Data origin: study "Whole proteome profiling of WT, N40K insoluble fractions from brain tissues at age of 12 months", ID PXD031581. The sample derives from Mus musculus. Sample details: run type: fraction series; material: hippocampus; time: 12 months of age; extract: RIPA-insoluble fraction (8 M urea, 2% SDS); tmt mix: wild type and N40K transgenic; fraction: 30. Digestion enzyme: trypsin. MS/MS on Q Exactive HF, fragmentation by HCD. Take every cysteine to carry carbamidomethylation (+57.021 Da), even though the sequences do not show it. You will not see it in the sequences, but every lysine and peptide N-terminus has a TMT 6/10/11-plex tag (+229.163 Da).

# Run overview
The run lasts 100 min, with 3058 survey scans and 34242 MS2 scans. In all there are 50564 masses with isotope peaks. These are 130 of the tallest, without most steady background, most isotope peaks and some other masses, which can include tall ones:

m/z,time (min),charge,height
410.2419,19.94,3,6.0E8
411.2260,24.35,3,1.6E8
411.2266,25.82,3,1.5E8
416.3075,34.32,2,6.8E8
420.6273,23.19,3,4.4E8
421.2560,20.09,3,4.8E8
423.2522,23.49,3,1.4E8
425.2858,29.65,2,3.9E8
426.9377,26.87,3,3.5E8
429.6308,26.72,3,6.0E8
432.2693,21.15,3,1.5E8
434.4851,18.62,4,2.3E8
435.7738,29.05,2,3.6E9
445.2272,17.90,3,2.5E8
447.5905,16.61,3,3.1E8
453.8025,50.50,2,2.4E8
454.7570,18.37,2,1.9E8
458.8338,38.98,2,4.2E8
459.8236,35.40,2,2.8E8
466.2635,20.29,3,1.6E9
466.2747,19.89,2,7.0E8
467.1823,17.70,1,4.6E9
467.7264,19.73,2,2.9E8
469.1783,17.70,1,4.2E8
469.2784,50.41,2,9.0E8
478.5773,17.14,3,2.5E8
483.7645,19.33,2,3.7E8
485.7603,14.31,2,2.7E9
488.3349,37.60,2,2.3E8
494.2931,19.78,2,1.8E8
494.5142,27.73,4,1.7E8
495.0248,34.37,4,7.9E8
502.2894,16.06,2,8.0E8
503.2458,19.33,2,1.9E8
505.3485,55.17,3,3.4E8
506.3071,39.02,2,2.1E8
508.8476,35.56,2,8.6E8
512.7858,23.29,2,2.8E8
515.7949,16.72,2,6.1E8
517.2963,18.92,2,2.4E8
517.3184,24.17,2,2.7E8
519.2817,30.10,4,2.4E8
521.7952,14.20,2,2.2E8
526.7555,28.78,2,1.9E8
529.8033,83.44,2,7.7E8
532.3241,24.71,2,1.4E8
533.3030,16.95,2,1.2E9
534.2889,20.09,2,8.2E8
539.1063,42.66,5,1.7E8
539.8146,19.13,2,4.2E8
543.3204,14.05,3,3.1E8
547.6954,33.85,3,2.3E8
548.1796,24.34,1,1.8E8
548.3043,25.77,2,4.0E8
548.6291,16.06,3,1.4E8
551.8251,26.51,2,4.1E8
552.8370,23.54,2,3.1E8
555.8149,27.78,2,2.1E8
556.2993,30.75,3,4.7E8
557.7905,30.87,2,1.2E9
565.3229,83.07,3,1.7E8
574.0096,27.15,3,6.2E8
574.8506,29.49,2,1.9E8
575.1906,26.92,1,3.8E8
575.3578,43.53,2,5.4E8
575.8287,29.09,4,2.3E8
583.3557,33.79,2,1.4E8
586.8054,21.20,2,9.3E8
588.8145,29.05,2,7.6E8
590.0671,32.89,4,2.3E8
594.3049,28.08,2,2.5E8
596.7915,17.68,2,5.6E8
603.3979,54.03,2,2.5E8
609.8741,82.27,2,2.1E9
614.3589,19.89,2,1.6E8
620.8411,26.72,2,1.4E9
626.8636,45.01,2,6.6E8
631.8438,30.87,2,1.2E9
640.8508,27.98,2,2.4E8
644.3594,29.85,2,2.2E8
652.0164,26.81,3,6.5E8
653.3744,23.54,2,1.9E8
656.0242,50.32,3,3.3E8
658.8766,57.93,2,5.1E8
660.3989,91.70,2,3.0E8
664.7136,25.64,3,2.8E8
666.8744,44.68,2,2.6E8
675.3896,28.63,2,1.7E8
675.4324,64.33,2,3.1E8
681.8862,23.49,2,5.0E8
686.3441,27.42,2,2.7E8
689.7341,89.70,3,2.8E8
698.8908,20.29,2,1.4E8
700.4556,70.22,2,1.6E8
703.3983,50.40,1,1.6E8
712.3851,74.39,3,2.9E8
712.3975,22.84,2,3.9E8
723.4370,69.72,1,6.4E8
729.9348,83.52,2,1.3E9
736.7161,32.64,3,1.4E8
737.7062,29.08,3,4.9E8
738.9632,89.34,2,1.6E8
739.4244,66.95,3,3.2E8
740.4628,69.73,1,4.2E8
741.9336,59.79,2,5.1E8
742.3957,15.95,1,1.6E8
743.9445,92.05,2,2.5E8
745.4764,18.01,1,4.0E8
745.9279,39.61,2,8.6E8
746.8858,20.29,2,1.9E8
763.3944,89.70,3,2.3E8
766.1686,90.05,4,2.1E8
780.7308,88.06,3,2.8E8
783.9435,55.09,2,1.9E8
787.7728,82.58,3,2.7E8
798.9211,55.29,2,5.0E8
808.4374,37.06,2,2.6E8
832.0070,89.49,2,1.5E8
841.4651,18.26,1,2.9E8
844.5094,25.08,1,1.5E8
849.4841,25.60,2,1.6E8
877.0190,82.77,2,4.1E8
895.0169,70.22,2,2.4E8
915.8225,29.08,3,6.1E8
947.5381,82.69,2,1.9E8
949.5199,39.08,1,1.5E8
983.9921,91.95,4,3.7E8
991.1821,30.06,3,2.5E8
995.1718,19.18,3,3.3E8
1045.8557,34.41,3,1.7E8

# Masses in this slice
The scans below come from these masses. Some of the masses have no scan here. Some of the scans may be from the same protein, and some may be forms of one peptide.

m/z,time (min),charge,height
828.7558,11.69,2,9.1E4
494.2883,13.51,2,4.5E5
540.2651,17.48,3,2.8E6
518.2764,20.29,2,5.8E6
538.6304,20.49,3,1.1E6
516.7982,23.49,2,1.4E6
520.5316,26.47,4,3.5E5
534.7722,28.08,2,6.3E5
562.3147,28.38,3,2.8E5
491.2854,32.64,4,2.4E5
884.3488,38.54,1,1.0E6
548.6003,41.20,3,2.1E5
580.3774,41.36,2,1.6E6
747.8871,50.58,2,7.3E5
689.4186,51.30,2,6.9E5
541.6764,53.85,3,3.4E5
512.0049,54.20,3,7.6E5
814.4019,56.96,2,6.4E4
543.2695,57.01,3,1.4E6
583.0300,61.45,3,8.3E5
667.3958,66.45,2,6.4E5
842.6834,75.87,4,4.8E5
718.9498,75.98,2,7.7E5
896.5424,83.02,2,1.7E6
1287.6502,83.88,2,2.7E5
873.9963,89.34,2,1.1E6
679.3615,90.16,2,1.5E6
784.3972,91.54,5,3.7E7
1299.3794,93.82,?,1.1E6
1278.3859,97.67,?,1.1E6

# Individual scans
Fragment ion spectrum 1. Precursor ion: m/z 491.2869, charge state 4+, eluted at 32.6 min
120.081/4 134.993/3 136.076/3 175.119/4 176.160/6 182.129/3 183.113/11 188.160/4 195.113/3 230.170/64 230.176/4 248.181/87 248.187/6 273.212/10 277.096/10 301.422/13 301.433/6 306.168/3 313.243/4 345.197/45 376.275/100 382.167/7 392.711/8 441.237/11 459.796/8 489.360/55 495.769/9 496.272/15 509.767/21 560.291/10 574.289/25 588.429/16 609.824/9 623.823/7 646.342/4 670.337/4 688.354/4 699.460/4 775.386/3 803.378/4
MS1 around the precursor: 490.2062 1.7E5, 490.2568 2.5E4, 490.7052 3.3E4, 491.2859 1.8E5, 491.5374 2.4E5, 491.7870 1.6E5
Fragment assignments:
376.28	y(1) +K
489.36	y(2) +I
588.43	y(3) +V
345.20	b(1) +N(+0.98)
392.71	b(5)^2
441.24	b(6)^2 +P
509.77	b(7)^2 +H
574.29	b(8)^2 +E
623.82	b(9)^2 +V
699.46	y(4)-17
670.34	b(4)-17
195.11	internal PP
230.17	tag ion
Interpretation: N(+0.98)GERPPHEVQVIK [firm]
Source protein: RNA helicase aquarius (Aqr, Q8CFQ3)

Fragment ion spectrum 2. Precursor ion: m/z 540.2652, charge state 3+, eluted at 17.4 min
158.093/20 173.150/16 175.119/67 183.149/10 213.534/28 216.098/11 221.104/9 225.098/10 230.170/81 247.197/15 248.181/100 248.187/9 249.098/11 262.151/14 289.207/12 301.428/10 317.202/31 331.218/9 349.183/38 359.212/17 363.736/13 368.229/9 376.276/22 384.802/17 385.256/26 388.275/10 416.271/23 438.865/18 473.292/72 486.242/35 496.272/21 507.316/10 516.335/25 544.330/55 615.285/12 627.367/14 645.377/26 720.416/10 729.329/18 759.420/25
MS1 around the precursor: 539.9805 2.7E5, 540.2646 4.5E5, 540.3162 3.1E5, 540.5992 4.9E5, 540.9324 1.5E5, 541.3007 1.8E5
Fragment assignments:
175.12	y(1) +R
262.15	y(2) +S
349.18	y(3) +S
486.24	y(4) +H
615.29	y(5) +E
729.33	y(6) +N
317.20	b(1) +S
416.27	b(2) +V
473.29	b(3) +G
544.33	b(4) +A
645.38	b(5) +T
759.42	b(6) +N
158.09	y(1)-17
627.37	b(5)-18
289.21	a(1)
388.28	a(2)
516.34	a(4)
216.10	internal TN
225.10	internal HS
230.17	tag ion
Interpretation: SVGATNMNEHSSR [firm]
Source protein: Kinesin-like protein KIF3B (Kif3b, Q61771) (or a close relative)

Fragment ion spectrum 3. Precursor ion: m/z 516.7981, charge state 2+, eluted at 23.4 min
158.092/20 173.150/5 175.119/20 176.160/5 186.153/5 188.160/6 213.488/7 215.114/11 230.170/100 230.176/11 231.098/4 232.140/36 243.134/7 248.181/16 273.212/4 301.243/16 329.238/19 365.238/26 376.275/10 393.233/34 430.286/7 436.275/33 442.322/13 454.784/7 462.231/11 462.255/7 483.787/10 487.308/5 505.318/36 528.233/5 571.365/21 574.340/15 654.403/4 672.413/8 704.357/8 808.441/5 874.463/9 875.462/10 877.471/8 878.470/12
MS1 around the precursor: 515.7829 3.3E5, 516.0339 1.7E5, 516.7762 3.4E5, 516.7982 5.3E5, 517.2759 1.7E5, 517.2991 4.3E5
Fragment assignments:
175.12	y(1) +R
232.14	y(2) +G
462.23	y(4) +TE
704.36	y(6) +LE
329.24	b(1) +V
442.32	b(2) +L
571.37	b(3) +E
672.41	b(4) +T
158.09	y(1)-17
215.11	y(2)-17
654.40	b(4)-18
301.24	a(1)
230.17	tag ion
Interpretation: VLETEGR [firm]
Source protein: Peroxisomal carnitine O-octanoyltransferase (Crot, Q9DC50)

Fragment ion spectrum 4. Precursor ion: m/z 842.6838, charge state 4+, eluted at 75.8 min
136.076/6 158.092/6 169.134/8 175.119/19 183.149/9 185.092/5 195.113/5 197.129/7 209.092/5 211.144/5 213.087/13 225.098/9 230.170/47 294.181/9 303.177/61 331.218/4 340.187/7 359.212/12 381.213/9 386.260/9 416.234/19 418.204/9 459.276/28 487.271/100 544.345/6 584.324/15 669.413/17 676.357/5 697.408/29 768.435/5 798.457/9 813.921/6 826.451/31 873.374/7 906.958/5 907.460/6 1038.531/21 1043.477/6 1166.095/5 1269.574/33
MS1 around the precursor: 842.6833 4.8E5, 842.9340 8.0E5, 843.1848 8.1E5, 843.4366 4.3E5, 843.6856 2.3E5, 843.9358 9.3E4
Fragment assignments:
175.12	y(1) +R
303.18	y(3) +GA
418.20	y(4) +D
873.37	y(7) +YYE
1043.48	y(9) +AV
1269.57	y(11) +PE
813.92	y(12)^2 +K
906.96	y(13)^2 +W
359.21	b(1) +E
416.23	b(2) +G
487.27	b(3) +A
584.32	b(4) +P
697.41	b(5) +I
826.45	b(6) +E
1038.53	b(8) +PD
158.09	y(1)-17
331.22	a(1)
459.28	a(3)
669.41	a(5)
798.46	a(6)
169.13	internal PV-28
183.15	internal PI-28
185.09	internal PD-28
195.11	internal PP
197.13	internal PV
211.14	internal PI
213.09	internal PD
225.10	internal SH
294.18	internal PPV
340.19	internal PIE
381.21	internal PPVS
544.35	internal WK
768.44	internal SHWK
136.08	imm. Y
230.17	tag ion
907.46	y(13)^2 M+1
Interpretation: EGAPIEPDPPVSHWKPEAVYYEDGAR [firm]
Source protein: a variant or close relative of Serine/threonine-protein phosphatase PGAM5, mitochondrial (Pgam5, Q8BX10)

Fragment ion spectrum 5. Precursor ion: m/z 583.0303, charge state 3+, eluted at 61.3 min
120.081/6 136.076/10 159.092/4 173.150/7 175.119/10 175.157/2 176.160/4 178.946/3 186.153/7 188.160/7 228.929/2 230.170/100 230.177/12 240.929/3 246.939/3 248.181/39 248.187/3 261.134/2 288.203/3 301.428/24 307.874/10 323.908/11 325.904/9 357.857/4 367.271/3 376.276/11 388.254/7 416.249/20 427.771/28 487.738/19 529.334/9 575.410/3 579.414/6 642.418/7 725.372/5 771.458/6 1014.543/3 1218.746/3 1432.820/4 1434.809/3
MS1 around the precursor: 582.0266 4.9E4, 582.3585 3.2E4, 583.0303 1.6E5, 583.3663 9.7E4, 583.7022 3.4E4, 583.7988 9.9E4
Fragment assignments:
376.28	y(1) +K
367.27	y(2)^2 +K
1218.75	y(6)
416.25	b(1) +W
529.33	b(2) +L
642.42	b(3) +L
771.46	b(4) +E
1014.54	b(6) +QD
388.25	a(1)
159.09	imm. W
230.17	tag ion
Interpretation: WLLEQDKK [firm]
Source protein: Pumilio homolog 3 (Pum3, Q8BKS9)

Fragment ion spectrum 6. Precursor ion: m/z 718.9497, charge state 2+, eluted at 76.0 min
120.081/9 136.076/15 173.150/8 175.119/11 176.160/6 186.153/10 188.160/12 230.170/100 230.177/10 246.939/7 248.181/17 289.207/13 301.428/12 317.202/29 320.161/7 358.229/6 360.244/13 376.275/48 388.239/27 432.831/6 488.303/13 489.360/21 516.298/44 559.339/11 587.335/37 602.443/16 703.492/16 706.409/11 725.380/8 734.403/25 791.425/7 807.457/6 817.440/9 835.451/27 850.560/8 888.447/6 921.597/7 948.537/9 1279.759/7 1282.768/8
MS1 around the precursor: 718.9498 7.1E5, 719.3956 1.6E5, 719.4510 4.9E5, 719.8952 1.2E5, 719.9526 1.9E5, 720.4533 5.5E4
Fragment assignments:
376.28	y(1) +K
489.36	y(2) +L
602.44	y(3) +L
703.49	y(4) +T
850.56	y(5) +F
921.60	y(6) +A
317.20	b(1) +S
388.24	b(2) +A
516.30	b(3) +Q
587.34	b(4) +A
734.40	b(5) +F
835.45	b(6) +T
948.54	b(7) +L
817.44	b(6)-18
289.21	a(1)
360.24	a(2)
488.30	a(3)
559.34	a(4)
706.41	a(5)
807.46	a(6)
320.16	internal AFT
120.08	imm. F
230.17	tag ion
Interpretation: SAQAFTLLK [firm]
Source protein: Nuclear RNA export factor 1 (Nxf1, Q99JX7)

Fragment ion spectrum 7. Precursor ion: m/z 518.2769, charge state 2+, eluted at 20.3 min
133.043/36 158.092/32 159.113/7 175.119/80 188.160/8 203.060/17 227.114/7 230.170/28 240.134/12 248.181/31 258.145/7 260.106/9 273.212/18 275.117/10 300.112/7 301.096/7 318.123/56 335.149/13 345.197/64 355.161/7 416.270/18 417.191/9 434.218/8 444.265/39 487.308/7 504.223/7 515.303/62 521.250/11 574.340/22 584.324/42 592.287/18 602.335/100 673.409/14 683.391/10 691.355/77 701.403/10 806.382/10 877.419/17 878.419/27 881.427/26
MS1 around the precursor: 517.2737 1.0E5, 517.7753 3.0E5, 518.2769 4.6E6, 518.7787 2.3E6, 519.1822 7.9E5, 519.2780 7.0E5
Fragment assignments:
175.12	y(1) +R
335.15	y(2) +C
434.22	y(3) +V
521.25	y(4) +S
592.29	y(5) +A
691.36	y(6) +V
345.20	b(1) +D
444.27	b(2) +V
515.30	b(3) +A
602.34	b(4) +S
701.40	b(5) +V
158.09	y(1)-17
318.12	y(2)-17
417.19	y(3)-17
504.22	y(4)-17
584.32	b(4)-18
683.39	b(5)-18
416.27	a(2)
487.31	a(3)
574.34	a(4)
673.41	a(5)
240.13	internal VAS-18
258.15	internal VAS
260.11	internal VC
133.04	imm. C(cam)
230.17	tag ion
Interpretation: DVASVCR [firm]
Source protein: Methionine adenosyltransferase 2 subunit beta (Mat2b, Q99LB6)

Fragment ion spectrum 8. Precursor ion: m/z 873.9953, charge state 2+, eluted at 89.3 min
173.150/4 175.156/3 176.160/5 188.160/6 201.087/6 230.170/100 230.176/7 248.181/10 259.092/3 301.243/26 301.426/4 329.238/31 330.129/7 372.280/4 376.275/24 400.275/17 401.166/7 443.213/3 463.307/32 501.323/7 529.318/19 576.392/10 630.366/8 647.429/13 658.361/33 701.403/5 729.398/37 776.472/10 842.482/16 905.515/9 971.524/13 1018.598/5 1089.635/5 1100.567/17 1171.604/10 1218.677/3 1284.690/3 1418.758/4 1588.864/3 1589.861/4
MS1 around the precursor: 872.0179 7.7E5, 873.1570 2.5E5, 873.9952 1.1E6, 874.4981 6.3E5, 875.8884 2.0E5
Fragment assignments:
376.28	y(1) +K
463.31	y(2) +S
576.39	y(3) +I
647.43	y(4) +A
776.47	y(5) +E
905.52	y(6) +E
1018.60	y(7) +I
1089.64	y(8) +A
1218.68	y(9) +E
1418.76	y(11) +AE
329.24	b(1) +V
400.28	b(2) +A
529.32	b(3) +E
658.36	b(4) +E
729.40	b(5) +A
842.48	b(6) +I
971.52	b(7) +E
1100.57	b(8) +E
1171.60	b(9) +A
1284.69	b(10) +I
301.24	a(1)
372.28	a(2)
501.32	a(3)
630.37	a(4)
701.40	a(5)
201.09	internal AE
259.09	internal EE
330.13	internal AEE
401.17	internal AEEA
443.21	internal EEAI
230.17	tag ion
Interpretation: VAEEAIEEAISK [firm]
Source protein: Rab effector MyRIP (Myrip, Q8K3I4)

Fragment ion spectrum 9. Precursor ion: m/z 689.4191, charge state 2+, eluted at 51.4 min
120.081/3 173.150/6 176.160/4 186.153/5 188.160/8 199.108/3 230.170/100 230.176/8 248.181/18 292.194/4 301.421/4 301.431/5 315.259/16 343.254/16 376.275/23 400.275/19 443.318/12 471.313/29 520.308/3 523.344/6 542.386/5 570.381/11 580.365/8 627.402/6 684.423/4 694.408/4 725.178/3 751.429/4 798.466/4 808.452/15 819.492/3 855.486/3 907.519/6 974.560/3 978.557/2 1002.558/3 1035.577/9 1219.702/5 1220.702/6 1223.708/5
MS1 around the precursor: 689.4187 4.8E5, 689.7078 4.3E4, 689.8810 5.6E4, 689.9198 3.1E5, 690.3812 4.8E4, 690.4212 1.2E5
Fragment assignments:
376.28	y(1) +K
523.34	y(2) +F
580.37	y(3) +G
694.41	y(4) +N
751.43	y(5) +G
808.45	y(6) +G
907.52	y(7) +V
978.56	y(8) +A
1035.58	y(9) +G
343.25	b(1) +L
400.28	b(2) +G
471.31	b(3) +A
570.38	b(4) +V
627.40	b(5) +G
684.42	b(6) +G
798.47	b(7) +N
855.49	b(8) +G
1002.56	b(9) +F
315.26	a(1)
443.32	a(3)
542.39	a(4)
974.56	a(9)
120.08	imm. F
230.17	tag ion
Interpretation: LGAVGGNGFK [firm]
Source protein: Elongator complex protein 1 (Elp1, Q7TT37)

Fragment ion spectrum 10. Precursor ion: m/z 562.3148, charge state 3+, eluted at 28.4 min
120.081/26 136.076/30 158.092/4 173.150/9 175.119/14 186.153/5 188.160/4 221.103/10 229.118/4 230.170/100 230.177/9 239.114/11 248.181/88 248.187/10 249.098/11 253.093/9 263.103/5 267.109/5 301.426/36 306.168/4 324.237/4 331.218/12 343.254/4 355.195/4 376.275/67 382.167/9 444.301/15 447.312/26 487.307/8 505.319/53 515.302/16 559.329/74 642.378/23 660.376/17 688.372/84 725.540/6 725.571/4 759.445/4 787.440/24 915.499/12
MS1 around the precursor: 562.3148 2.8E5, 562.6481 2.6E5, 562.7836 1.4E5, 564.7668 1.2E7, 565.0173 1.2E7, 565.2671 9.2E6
Fragment assignments:
376.28	y(1) +K
505.32	y(2) +E
642.38	y(3) +H
331.22	b(1) +T
444.30	b(2) +L
559.33	b(3) +D
688.37	b(4) +E
787.44	b(5) +V
915.50	b(6) +Q
487.31	y(2)-18
660.38	a(4)
759.45	a(5)
229.12	internal LD
239.11	internal HE-28
249.10	internal HE-18
267.11	internal HE
230.17	tag ion
Interpretation: TLDEVQQHEK [firm]
Source protein: Coiled-coil domain-containing protein 112 (Ccdc112, A0AUP1)

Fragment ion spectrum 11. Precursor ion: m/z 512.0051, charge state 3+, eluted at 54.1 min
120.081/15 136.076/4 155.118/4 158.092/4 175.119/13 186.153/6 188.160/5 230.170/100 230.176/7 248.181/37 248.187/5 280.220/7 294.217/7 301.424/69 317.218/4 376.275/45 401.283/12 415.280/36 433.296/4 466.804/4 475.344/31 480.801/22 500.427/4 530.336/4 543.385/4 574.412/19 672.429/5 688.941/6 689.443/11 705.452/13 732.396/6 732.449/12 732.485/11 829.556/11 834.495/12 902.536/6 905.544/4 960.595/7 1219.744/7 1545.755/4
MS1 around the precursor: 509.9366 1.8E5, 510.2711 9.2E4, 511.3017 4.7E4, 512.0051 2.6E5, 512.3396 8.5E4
Fragment assignments:
376.28	y(1) +K
475.34	y(2) +V
574.41	y(3) +V
705.45	y(4) +M
834.50	y(5) +E
294.22	b(1)^2 +K
829.56	b(3) +LE
415.28	b(3)^2
960.60	b(4) +M
480.80	b(4)^2
530.34	b(5)^2 +V
230.17	tag ion
Interpretation: KLEMVVK [firm]
Source protein: 1-phosphatidylinositol 3-phosphate 5-kinase (Pikfyve, Q9Z1T6)

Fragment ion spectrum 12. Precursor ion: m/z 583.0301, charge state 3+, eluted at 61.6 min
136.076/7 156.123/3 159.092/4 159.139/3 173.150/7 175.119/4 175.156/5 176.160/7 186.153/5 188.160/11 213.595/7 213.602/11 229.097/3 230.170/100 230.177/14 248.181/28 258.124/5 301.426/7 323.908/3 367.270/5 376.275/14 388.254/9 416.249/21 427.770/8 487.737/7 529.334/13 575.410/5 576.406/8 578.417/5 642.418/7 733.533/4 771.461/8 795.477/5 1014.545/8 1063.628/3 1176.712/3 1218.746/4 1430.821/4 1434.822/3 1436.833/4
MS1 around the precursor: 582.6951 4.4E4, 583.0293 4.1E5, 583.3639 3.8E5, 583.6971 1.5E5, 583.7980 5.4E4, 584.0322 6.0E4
Same precursor as scan 5 and at about the same time. Recurring here: scan 5's b(1), b(2), b(3), b(4), b(6), y(1), y(2)^2 and y(6).
Fragment assignments:
376.28	y(1) +K
733.53	y(2) +K
367.27	y(2)^2
1218.75	y(6)
416.25	b(1) +W
529.33	b(2) +L
642.42	b(3) +L
771.46	b(4) +E
1014.55	b(6) +QD
388.25	a(1)
159.09	imm. W
230.17	tag ion
Interpretation: WLLEQDKK [firm]
Source protein: Pumilio homolog 3 (Pum3, Q8BKS9)

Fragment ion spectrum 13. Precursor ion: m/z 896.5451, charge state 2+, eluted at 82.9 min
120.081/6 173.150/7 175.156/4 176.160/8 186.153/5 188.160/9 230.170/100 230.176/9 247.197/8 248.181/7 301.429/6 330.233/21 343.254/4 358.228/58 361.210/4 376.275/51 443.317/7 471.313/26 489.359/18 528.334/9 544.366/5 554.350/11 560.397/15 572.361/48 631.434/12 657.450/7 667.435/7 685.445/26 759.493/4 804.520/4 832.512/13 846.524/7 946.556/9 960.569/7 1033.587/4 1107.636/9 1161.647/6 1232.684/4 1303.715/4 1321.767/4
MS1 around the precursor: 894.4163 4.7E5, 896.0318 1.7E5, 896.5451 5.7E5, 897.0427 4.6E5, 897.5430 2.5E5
Fragment assignments:
376.28	y(1) +K
489.36	y(2) +I
560.40	y(3) +A
631.43	y(4) +A
759.49	y(5) +Q
846.52	y(6) +S
960.57	y(7) +N
1107.64	y(8) +F
1321.77	y(10) +TI
358.23	b(1) +Q
471.31	b(2) +L
572.36	b(3) +T
685.45	b(4) +I
832.51	b(5) +F
946.56	b(6) +N
1033.59	b(7) +S
1161.65	b(8) +Q
1232.68	b(9) +A
1303.72	b(10) +A
554.35	b(3)-18
667.44	b(4)-18
330.23	a(1)
443.32	a(2)
544.37	a(3)
657.45	a(4)
804.52	a(5)
120.08	imm. F
230.17	tag ion
Interpretation: QLTIFNSQAAIK [firm]
Source protein: Neurexin-2 (Nrxn2, E9PUN0)

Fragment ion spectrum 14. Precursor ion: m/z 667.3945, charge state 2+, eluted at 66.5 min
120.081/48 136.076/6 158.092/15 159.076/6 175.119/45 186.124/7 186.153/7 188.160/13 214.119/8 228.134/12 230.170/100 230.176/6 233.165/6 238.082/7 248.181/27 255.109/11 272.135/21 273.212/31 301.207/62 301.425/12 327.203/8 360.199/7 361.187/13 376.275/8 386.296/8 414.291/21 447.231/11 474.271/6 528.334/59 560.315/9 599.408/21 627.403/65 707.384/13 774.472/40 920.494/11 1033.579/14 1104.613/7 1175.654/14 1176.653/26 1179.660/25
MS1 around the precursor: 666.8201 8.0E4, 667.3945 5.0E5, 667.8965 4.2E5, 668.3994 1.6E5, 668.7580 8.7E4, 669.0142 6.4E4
Fragment assignments:
175.12	y(1) +R
360.20	y(3) +AN
447.23	y(4) +S
560.32	y(5) +I
707.38	y(6) +F
920.49	y(8) +NV
1033.58	y(9) +I
301.21	b(1) +A
414.29	b(2) +I
528.33	b(3) +N
627.40	b(4) +V
774.47	b(5) +F
158.09	y(1)-17
272.14	y(2)-17
273.21	a(1)
386.30	a(2)
599.41	a(4)
159.08	internal SA
186.12	internal NV-28
214.12	internal NV
228.13	internal IN
327.20	internal INV
361.19	internal NVF
474.27	internal INVF
120.08	imm. F
230.17	tag ion
Interpretation: AINVFISANR [firm]
Source protein: Programmed cell death protein 10 (Pdcd10, Q8VE70)

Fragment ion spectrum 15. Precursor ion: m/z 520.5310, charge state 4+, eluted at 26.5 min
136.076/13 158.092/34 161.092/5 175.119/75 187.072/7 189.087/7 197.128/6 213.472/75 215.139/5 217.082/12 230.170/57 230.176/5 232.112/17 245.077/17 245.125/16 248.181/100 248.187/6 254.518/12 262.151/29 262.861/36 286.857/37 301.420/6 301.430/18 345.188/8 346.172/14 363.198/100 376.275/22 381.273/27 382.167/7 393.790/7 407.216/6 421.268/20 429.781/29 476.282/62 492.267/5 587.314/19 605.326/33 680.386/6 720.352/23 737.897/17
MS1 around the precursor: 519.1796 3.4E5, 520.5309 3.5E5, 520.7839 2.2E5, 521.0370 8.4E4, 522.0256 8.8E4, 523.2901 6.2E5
Fragment assignments:
175.12	y(1) +R
262.15	y(2) +S
363.20	y(3) +T
476.28	y(4) +L
605.33	y(5) +E
720.35	y(6) +D
429.78	b(3)^2 +KRN(+0.98)
286.86	b(3)^3
680.39	b(8)^2
737.90	b(9)^2 +D
492.27	b(9)^3
158.09	y(1)-17
245.13	y(2)-17
345.19	y(3)-18
346.17	y(3)-17
587.31	y(5)-18
421.27	b(3)-17^2
161.09	internal TS-28
187.07	internal GE
189.09	internal TS
197.13	internal LT-18
215.14	internal LT
217.08	internal ES
245.08	internal ED
230.17	tag ion
Interpretation: KRN(+0.98)VESGEDELTSR [fair]; alternatively KR(+0.98)NVESGEDELTSR [speculative]
The site of the modification is ambiguous.
Source protein: Serine/threonine-protein phosphatase PGAM5, mitochondrial (Pgam5, Q8BX10)

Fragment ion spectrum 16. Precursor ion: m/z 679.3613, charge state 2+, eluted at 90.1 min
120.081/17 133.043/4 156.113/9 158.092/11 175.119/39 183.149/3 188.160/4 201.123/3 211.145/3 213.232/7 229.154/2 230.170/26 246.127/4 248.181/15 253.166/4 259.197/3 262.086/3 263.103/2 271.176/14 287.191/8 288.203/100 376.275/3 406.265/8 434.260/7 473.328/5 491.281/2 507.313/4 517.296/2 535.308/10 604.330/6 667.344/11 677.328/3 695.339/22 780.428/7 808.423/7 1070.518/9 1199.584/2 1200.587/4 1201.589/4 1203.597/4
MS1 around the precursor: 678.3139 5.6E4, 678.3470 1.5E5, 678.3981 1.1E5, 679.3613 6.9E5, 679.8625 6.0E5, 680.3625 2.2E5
Fragment assignments:
175.12	y(1) +R
288.20	y(2) +L
287.19	b(1) +G
434.26	b(2) +F
535.31	b(3) +T
695.34	b(4) +C
808.42	b(5) +I
1070.52	b(7) +FD
158.09	y(1)-17
271.18	y(2)-17
517.30	b(3)-18
677.33	b(4)-18
259.20	a(1)
406.27	a(2)
507.31	a(3)
667.34	a(4)
780.43	a(5)
262.09	internal TC
263.10	internal FD
120.08	imm. F
133.04	imm. C(cam)
230.17	tag ion
Interpretation: GFTCIFDLR [firm]
Source protein: DmX-like protein 1 (Dmxl1, Q6PNC0)

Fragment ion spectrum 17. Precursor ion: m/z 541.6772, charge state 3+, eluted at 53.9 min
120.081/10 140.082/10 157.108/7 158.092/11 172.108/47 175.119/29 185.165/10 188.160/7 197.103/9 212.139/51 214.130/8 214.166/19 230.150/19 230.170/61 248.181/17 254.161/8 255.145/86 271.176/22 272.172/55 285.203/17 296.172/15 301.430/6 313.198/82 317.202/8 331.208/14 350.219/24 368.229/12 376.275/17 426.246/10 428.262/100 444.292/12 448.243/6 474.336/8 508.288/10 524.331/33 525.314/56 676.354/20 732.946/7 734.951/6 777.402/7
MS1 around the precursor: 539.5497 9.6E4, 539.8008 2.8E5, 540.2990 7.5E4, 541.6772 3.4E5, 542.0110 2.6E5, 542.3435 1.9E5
Fragment assignments:
376.28	y(1) +K
474.34	y(4)^2 +TIK
317.20	b(1) +S
448.24	b(2) +M
676.35	b(4) +LD
777.40	b(5) +T
230.17	tag ion
Interpretation: SMLDTIKK [good]
Source protein: Glutamate receptor ionotropic, delta-1 (Grid1, Q61627)

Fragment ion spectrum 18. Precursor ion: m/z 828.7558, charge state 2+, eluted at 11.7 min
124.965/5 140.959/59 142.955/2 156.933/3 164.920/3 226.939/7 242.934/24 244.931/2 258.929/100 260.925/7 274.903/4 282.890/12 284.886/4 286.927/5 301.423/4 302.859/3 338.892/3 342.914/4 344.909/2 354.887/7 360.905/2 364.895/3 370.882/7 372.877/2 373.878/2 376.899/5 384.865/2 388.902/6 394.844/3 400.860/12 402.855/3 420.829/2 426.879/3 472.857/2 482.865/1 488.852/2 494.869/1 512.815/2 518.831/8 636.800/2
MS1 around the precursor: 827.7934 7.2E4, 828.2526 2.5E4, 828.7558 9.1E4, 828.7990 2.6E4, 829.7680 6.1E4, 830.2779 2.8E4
Fragment assignments: no ion series assigned
Interpretation: none found

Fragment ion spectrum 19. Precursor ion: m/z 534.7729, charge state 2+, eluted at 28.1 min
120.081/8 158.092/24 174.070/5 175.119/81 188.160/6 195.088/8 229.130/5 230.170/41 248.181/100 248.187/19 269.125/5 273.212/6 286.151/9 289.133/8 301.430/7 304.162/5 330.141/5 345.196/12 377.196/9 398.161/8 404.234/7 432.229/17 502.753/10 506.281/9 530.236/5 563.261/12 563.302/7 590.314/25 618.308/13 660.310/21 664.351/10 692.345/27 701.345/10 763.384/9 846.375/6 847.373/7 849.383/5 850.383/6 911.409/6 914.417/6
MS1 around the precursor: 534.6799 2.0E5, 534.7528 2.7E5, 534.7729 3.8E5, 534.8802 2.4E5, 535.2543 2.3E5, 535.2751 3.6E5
Fragment assignments:
175.12	y(1) +R
377.20	y(3) +AM
563.26	y(5) +GE
506.28	b(2) +FE
563.30	b(3) +G
692.35	b(4) +E
763.38	b(5) +A
158.09	y(1)-17
289.13	y(2)-17
664.35	a(4)
120.08	imm. F
230.17	tag ion
Interpretation: FEGEAMR [firm]
Source protein: Thialysine N-epsilon-acetyltransferase (Sat2, Q6P8J2)

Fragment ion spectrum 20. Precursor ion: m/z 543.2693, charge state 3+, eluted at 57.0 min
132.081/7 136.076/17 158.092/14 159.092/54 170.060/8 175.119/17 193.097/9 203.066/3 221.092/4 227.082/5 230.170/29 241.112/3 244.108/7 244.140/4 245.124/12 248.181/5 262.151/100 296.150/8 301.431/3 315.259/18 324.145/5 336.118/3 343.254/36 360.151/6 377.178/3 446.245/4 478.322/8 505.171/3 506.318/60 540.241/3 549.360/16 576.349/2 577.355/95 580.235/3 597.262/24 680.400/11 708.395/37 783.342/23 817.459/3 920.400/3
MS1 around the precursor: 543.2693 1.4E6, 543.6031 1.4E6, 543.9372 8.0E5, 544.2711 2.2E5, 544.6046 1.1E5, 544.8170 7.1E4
Fragment assignments:
175.12	y(1) +R
262.15	y(2) +S
377.18	y(3) +D
540.24	y(4) +Y
597.26	y(5) +G
783.34	y(6) +W
920.40	y(7) +H
343.25	b(1) +I
506.32	b(2) +Y
577.36	b(3) +A
708.40	b(4) +M
158.09	y(1)-17
244.14	y(2)-18
245.12	y(2)-17
360.15	y(3)-17
580.24	y(5)-17
315.26	a(1)
478.32	a(2)
549.36	a(3)
680.40	a(4)
193.10	internal GY-28
203.07	internal DS
221.09	internal GY
244.11	internal WG
296.15	internal HW-28
324.15	internal HW
336.12	internal GYD
136.08	imm. Y
159.09	imm. W
230.17	tag ion
Interpretation: IYAMHWGYDSR [firm]
Source protein: Guanine nucleotide-binding protein subunit beta-4 (Gnb4, P29387)

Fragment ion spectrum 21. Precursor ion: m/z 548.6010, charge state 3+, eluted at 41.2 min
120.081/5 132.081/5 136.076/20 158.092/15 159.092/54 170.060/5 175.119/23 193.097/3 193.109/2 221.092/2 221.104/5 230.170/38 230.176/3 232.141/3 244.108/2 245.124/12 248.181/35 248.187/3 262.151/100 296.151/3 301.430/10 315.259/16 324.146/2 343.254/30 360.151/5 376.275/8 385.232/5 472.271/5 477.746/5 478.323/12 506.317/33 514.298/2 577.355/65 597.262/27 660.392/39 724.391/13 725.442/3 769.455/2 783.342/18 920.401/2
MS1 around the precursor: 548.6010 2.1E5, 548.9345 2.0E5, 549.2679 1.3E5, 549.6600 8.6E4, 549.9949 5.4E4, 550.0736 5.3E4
Relative to scan 20, the neutral mass is about 16.00 Da heavier. Recurring here: scan 20's b(1), b(2), b(3), y(1), y(2), y(5), y(6) and y(7). Shifted by that mass: that scan's b(4) to 724.39.
Fragment assignments:
175.12	y(1) +R
262.15	y(2) +S
597.26	y(5) +GYD
783.34	y(6) +W
920.40	y(7) +H
343.25	b(1) +I
506.32	b(2) +Y
577.36	b(3) +A
724.39	b(4) +M(+15.99)
158.09	y(1)-17
245.12	y(2)-17
360.15	y(3)-17
660.39	b(4)-64
315.26	a(1)
478.32	a(2)
193.10	internal GY-28
221.09	internal GY
244.11	internal WG
296.15	internal HW-28
324.15	internal HW
136.08	imm. Y
159.09	imm. W
230.17	tag ion
Interpretation: IYAM(+15.99)HWGYDSR [firm]
Source protein: Guanine nucleotide-binding protein subunit beta-4 (Gnb4, P29387)

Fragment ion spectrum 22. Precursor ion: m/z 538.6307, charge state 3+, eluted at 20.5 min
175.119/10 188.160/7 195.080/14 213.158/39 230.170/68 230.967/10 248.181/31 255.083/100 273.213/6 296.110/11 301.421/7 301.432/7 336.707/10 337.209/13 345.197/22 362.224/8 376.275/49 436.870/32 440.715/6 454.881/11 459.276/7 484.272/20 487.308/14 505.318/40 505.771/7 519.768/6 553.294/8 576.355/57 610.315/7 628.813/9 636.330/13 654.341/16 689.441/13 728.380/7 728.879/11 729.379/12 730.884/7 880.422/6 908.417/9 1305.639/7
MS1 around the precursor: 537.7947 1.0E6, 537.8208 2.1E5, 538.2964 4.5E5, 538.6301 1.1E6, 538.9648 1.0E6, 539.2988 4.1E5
Fragment assignments:
376.28	y(1) +K
505.32	y(2) +E
576.36	y(3) +A
689.44	y(4) +L
487.31	y(2)-18
336.71	y(4)-17^2
908.42	b(6)-17
230.17	tag ion
Interpretation: LT(+79.97)AMQALAEK [speculative]
Source protein: Centrosomal protein of 57 kDa (Cep57, Q8CEE0), if the peptide is right

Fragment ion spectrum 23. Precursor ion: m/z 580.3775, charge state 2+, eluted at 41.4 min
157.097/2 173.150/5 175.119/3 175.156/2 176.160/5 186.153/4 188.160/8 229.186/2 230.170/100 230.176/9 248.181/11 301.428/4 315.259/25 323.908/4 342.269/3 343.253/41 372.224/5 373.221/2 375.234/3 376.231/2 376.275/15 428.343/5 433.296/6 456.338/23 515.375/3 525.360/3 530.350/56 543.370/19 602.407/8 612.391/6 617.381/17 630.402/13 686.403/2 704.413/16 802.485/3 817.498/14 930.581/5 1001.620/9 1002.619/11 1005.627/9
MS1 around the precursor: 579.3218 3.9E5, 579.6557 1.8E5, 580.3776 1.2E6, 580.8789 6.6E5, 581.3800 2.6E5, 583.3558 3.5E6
Fragment assignments:
376.28	y(1) +K
433.30	y(2) +G
530.35	y(3) +P
617.38	y(4) +S
704.41	y(5) +S
817.50	y(6) +L
343.25	b(1) +L
456.34	b(2) +L
543.37	b(3) +S
630.40	b(4) +S
686.40	y(5)-18
525.36	b(3)-18
612.39	b(4)-18
315.26	a(1)
428.34	a(2)
515.38	a(3)
602.41	a(4)
230.17	tag ion
Interpretation: LLSSPGK [firm]
Source protein: Electroneutral sodium bicarbonate exchanger 1 (Slc4a8, Q8JZR6)

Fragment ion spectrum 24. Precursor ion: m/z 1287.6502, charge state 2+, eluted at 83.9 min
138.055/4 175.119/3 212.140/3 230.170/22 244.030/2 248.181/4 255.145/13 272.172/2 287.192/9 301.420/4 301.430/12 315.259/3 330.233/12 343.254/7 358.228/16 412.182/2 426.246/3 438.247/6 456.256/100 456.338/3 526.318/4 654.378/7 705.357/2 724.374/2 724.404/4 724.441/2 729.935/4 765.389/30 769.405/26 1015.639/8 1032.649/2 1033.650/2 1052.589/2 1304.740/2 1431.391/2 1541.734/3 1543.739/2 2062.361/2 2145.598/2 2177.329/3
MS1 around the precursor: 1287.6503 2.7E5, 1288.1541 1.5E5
Fragment assignments:
175.12	y(1) +R
272.17	y(2) +P
456.26	y(4) +PS
765.39	y(7) +PPD
287.19	b(1) +G
358.23	b(2) +A
526.32	b(4) +PA
654.38	b(5) +Q
769.41	b(6) +D
255.15	y(2)-17
438.25	y(4)-18
330.23	a(2)
412.18	internal PAQD
230.17	tag ion
Interpretation: GAPAQDPVFTALAPEDPPDPSPR [good]
Source protein: UPF0449 protein C19orf25 homolog (Q9D7E4)

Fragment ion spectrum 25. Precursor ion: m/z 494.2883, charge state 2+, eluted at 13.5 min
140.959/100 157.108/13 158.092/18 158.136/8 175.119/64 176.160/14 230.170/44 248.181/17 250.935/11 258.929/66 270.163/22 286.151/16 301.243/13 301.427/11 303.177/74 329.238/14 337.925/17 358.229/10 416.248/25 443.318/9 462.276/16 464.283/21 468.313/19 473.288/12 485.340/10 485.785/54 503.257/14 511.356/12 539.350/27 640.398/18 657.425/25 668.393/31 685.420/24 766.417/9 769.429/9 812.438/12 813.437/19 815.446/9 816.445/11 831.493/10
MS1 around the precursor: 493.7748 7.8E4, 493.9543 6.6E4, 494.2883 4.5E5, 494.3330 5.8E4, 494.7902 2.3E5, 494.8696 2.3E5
Fragment assignments: no ion series assigned
Interpretation: unidentified

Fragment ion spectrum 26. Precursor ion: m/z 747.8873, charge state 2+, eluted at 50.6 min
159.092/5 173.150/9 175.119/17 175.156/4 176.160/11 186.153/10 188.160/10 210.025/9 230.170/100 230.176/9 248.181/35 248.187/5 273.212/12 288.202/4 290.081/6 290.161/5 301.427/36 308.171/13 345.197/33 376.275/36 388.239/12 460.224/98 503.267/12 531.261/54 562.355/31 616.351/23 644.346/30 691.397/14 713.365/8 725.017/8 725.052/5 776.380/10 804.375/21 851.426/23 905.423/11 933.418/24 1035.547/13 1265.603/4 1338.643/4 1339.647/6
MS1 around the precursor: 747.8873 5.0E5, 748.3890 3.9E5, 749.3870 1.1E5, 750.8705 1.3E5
Fragment assignments:
376.28	y(1) +K
562.36	y(2) +W
691.40	y(3) +E
851.43	y(4) +C
1035.55	y(6) +AI
345.20	b(1) +D
460.22	b(2) +D
531.26	b(3) +A
644.35	b(4) +I
804.38	b(5) +C
933.42	b(6) +E
503.27	a(3)
616.35	a(4)
776.38	a(5)
905.42	a(6)
290.08	internal CE
159.09	imm. W
230.17	tag ion
Interpretation: DDAICEWK [firm]
Source protein: Nucleoside diphosphate kinase homolog 7 (Nme7, Q9QXL8)

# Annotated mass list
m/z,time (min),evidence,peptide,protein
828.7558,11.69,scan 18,unassigned,-
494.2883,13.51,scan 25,unassigned,-
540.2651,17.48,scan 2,SVGATNMNEHSSR,Kif3b (or a close relative)
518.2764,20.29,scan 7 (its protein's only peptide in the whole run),DVASVCR,Mat2b (rests on one peptide)
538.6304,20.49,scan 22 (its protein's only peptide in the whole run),LT(+79.97)AMQALAEK (only a guess),"Cep57, if the peptide is right (rests on one peptide)"
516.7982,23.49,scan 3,VLETEGR,Crot
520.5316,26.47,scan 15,KRN(+0.98)VESGEDELTSR (site uncertain),Pgam5
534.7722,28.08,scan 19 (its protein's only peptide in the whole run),FEGEAMR,Sat2 (rests on one peptide)
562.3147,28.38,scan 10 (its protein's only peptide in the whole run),TLDEVQQHEK,Ccdc112 (rests on one peptide)
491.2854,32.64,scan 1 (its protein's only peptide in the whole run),N(+0.98)GERPPHEVQVIK,Aqr (rests on one peptide)
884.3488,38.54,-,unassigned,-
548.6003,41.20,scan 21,IYAM(+15.99)HWGYDSR,Gnb4
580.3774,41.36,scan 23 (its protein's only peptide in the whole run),LLSSPGK,Slc4a8 (rests on one peptide)
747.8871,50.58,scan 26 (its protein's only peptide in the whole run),DDAICEWK,Nme7 (rests on one peptide)
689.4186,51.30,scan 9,LGAVGGNGFK,Elp1
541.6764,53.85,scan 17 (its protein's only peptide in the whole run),SMLDTIKK,Grid1 (rests on one peptide)
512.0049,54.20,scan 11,KLEMVVK,Pikfyve
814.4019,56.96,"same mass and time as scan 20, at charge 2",IYAMHWGYDSR,Gnb4
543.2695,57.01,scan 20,IYAMHWGYDSR,Gnb4
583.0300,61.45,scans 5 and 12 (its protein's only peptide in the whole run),WLLEQDKK,Pum3 (rests on one peptide)
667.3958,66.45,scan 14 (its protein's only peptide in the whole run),AINVFISANR,Pdcd10 (rests on one peptide)
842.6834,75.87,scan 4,EGAPIEPDPPVSHWKPEAVYYEDGAR,a variant or close relative of Pgam5
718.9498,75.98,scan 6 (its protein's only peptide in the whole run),SAQAFTLLK,Nxf1 (rests on one peptide)
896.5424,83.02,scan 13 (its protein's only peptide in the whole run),QLTIFNSQAAIK,Nrxn2 (rests on one peptide)
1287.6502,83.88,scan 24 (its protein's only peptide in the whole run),GAPAQDPVFTALAPEDPPDPSPR,UPF0449 protein C19orf25 homolog (Q9D7E4) (rests on one peptide)
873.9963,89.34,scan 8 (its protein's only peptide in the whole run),VAEEAIEEAISK,Myrip (rests on one peptide)
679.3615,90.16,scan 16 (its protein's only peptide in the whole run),GFTCIFDLR,Dmxl1 (rests on one peptide)
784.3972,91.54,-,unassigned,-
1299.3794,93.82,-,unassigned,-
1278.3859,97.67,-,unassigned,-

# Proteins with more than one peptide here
- Scans 4 and 15: 2 peptides of Serine/threonine-protein phosphatase PGAM5, mitochondrial (Pgam5, Q8BX10) or of its close relatives.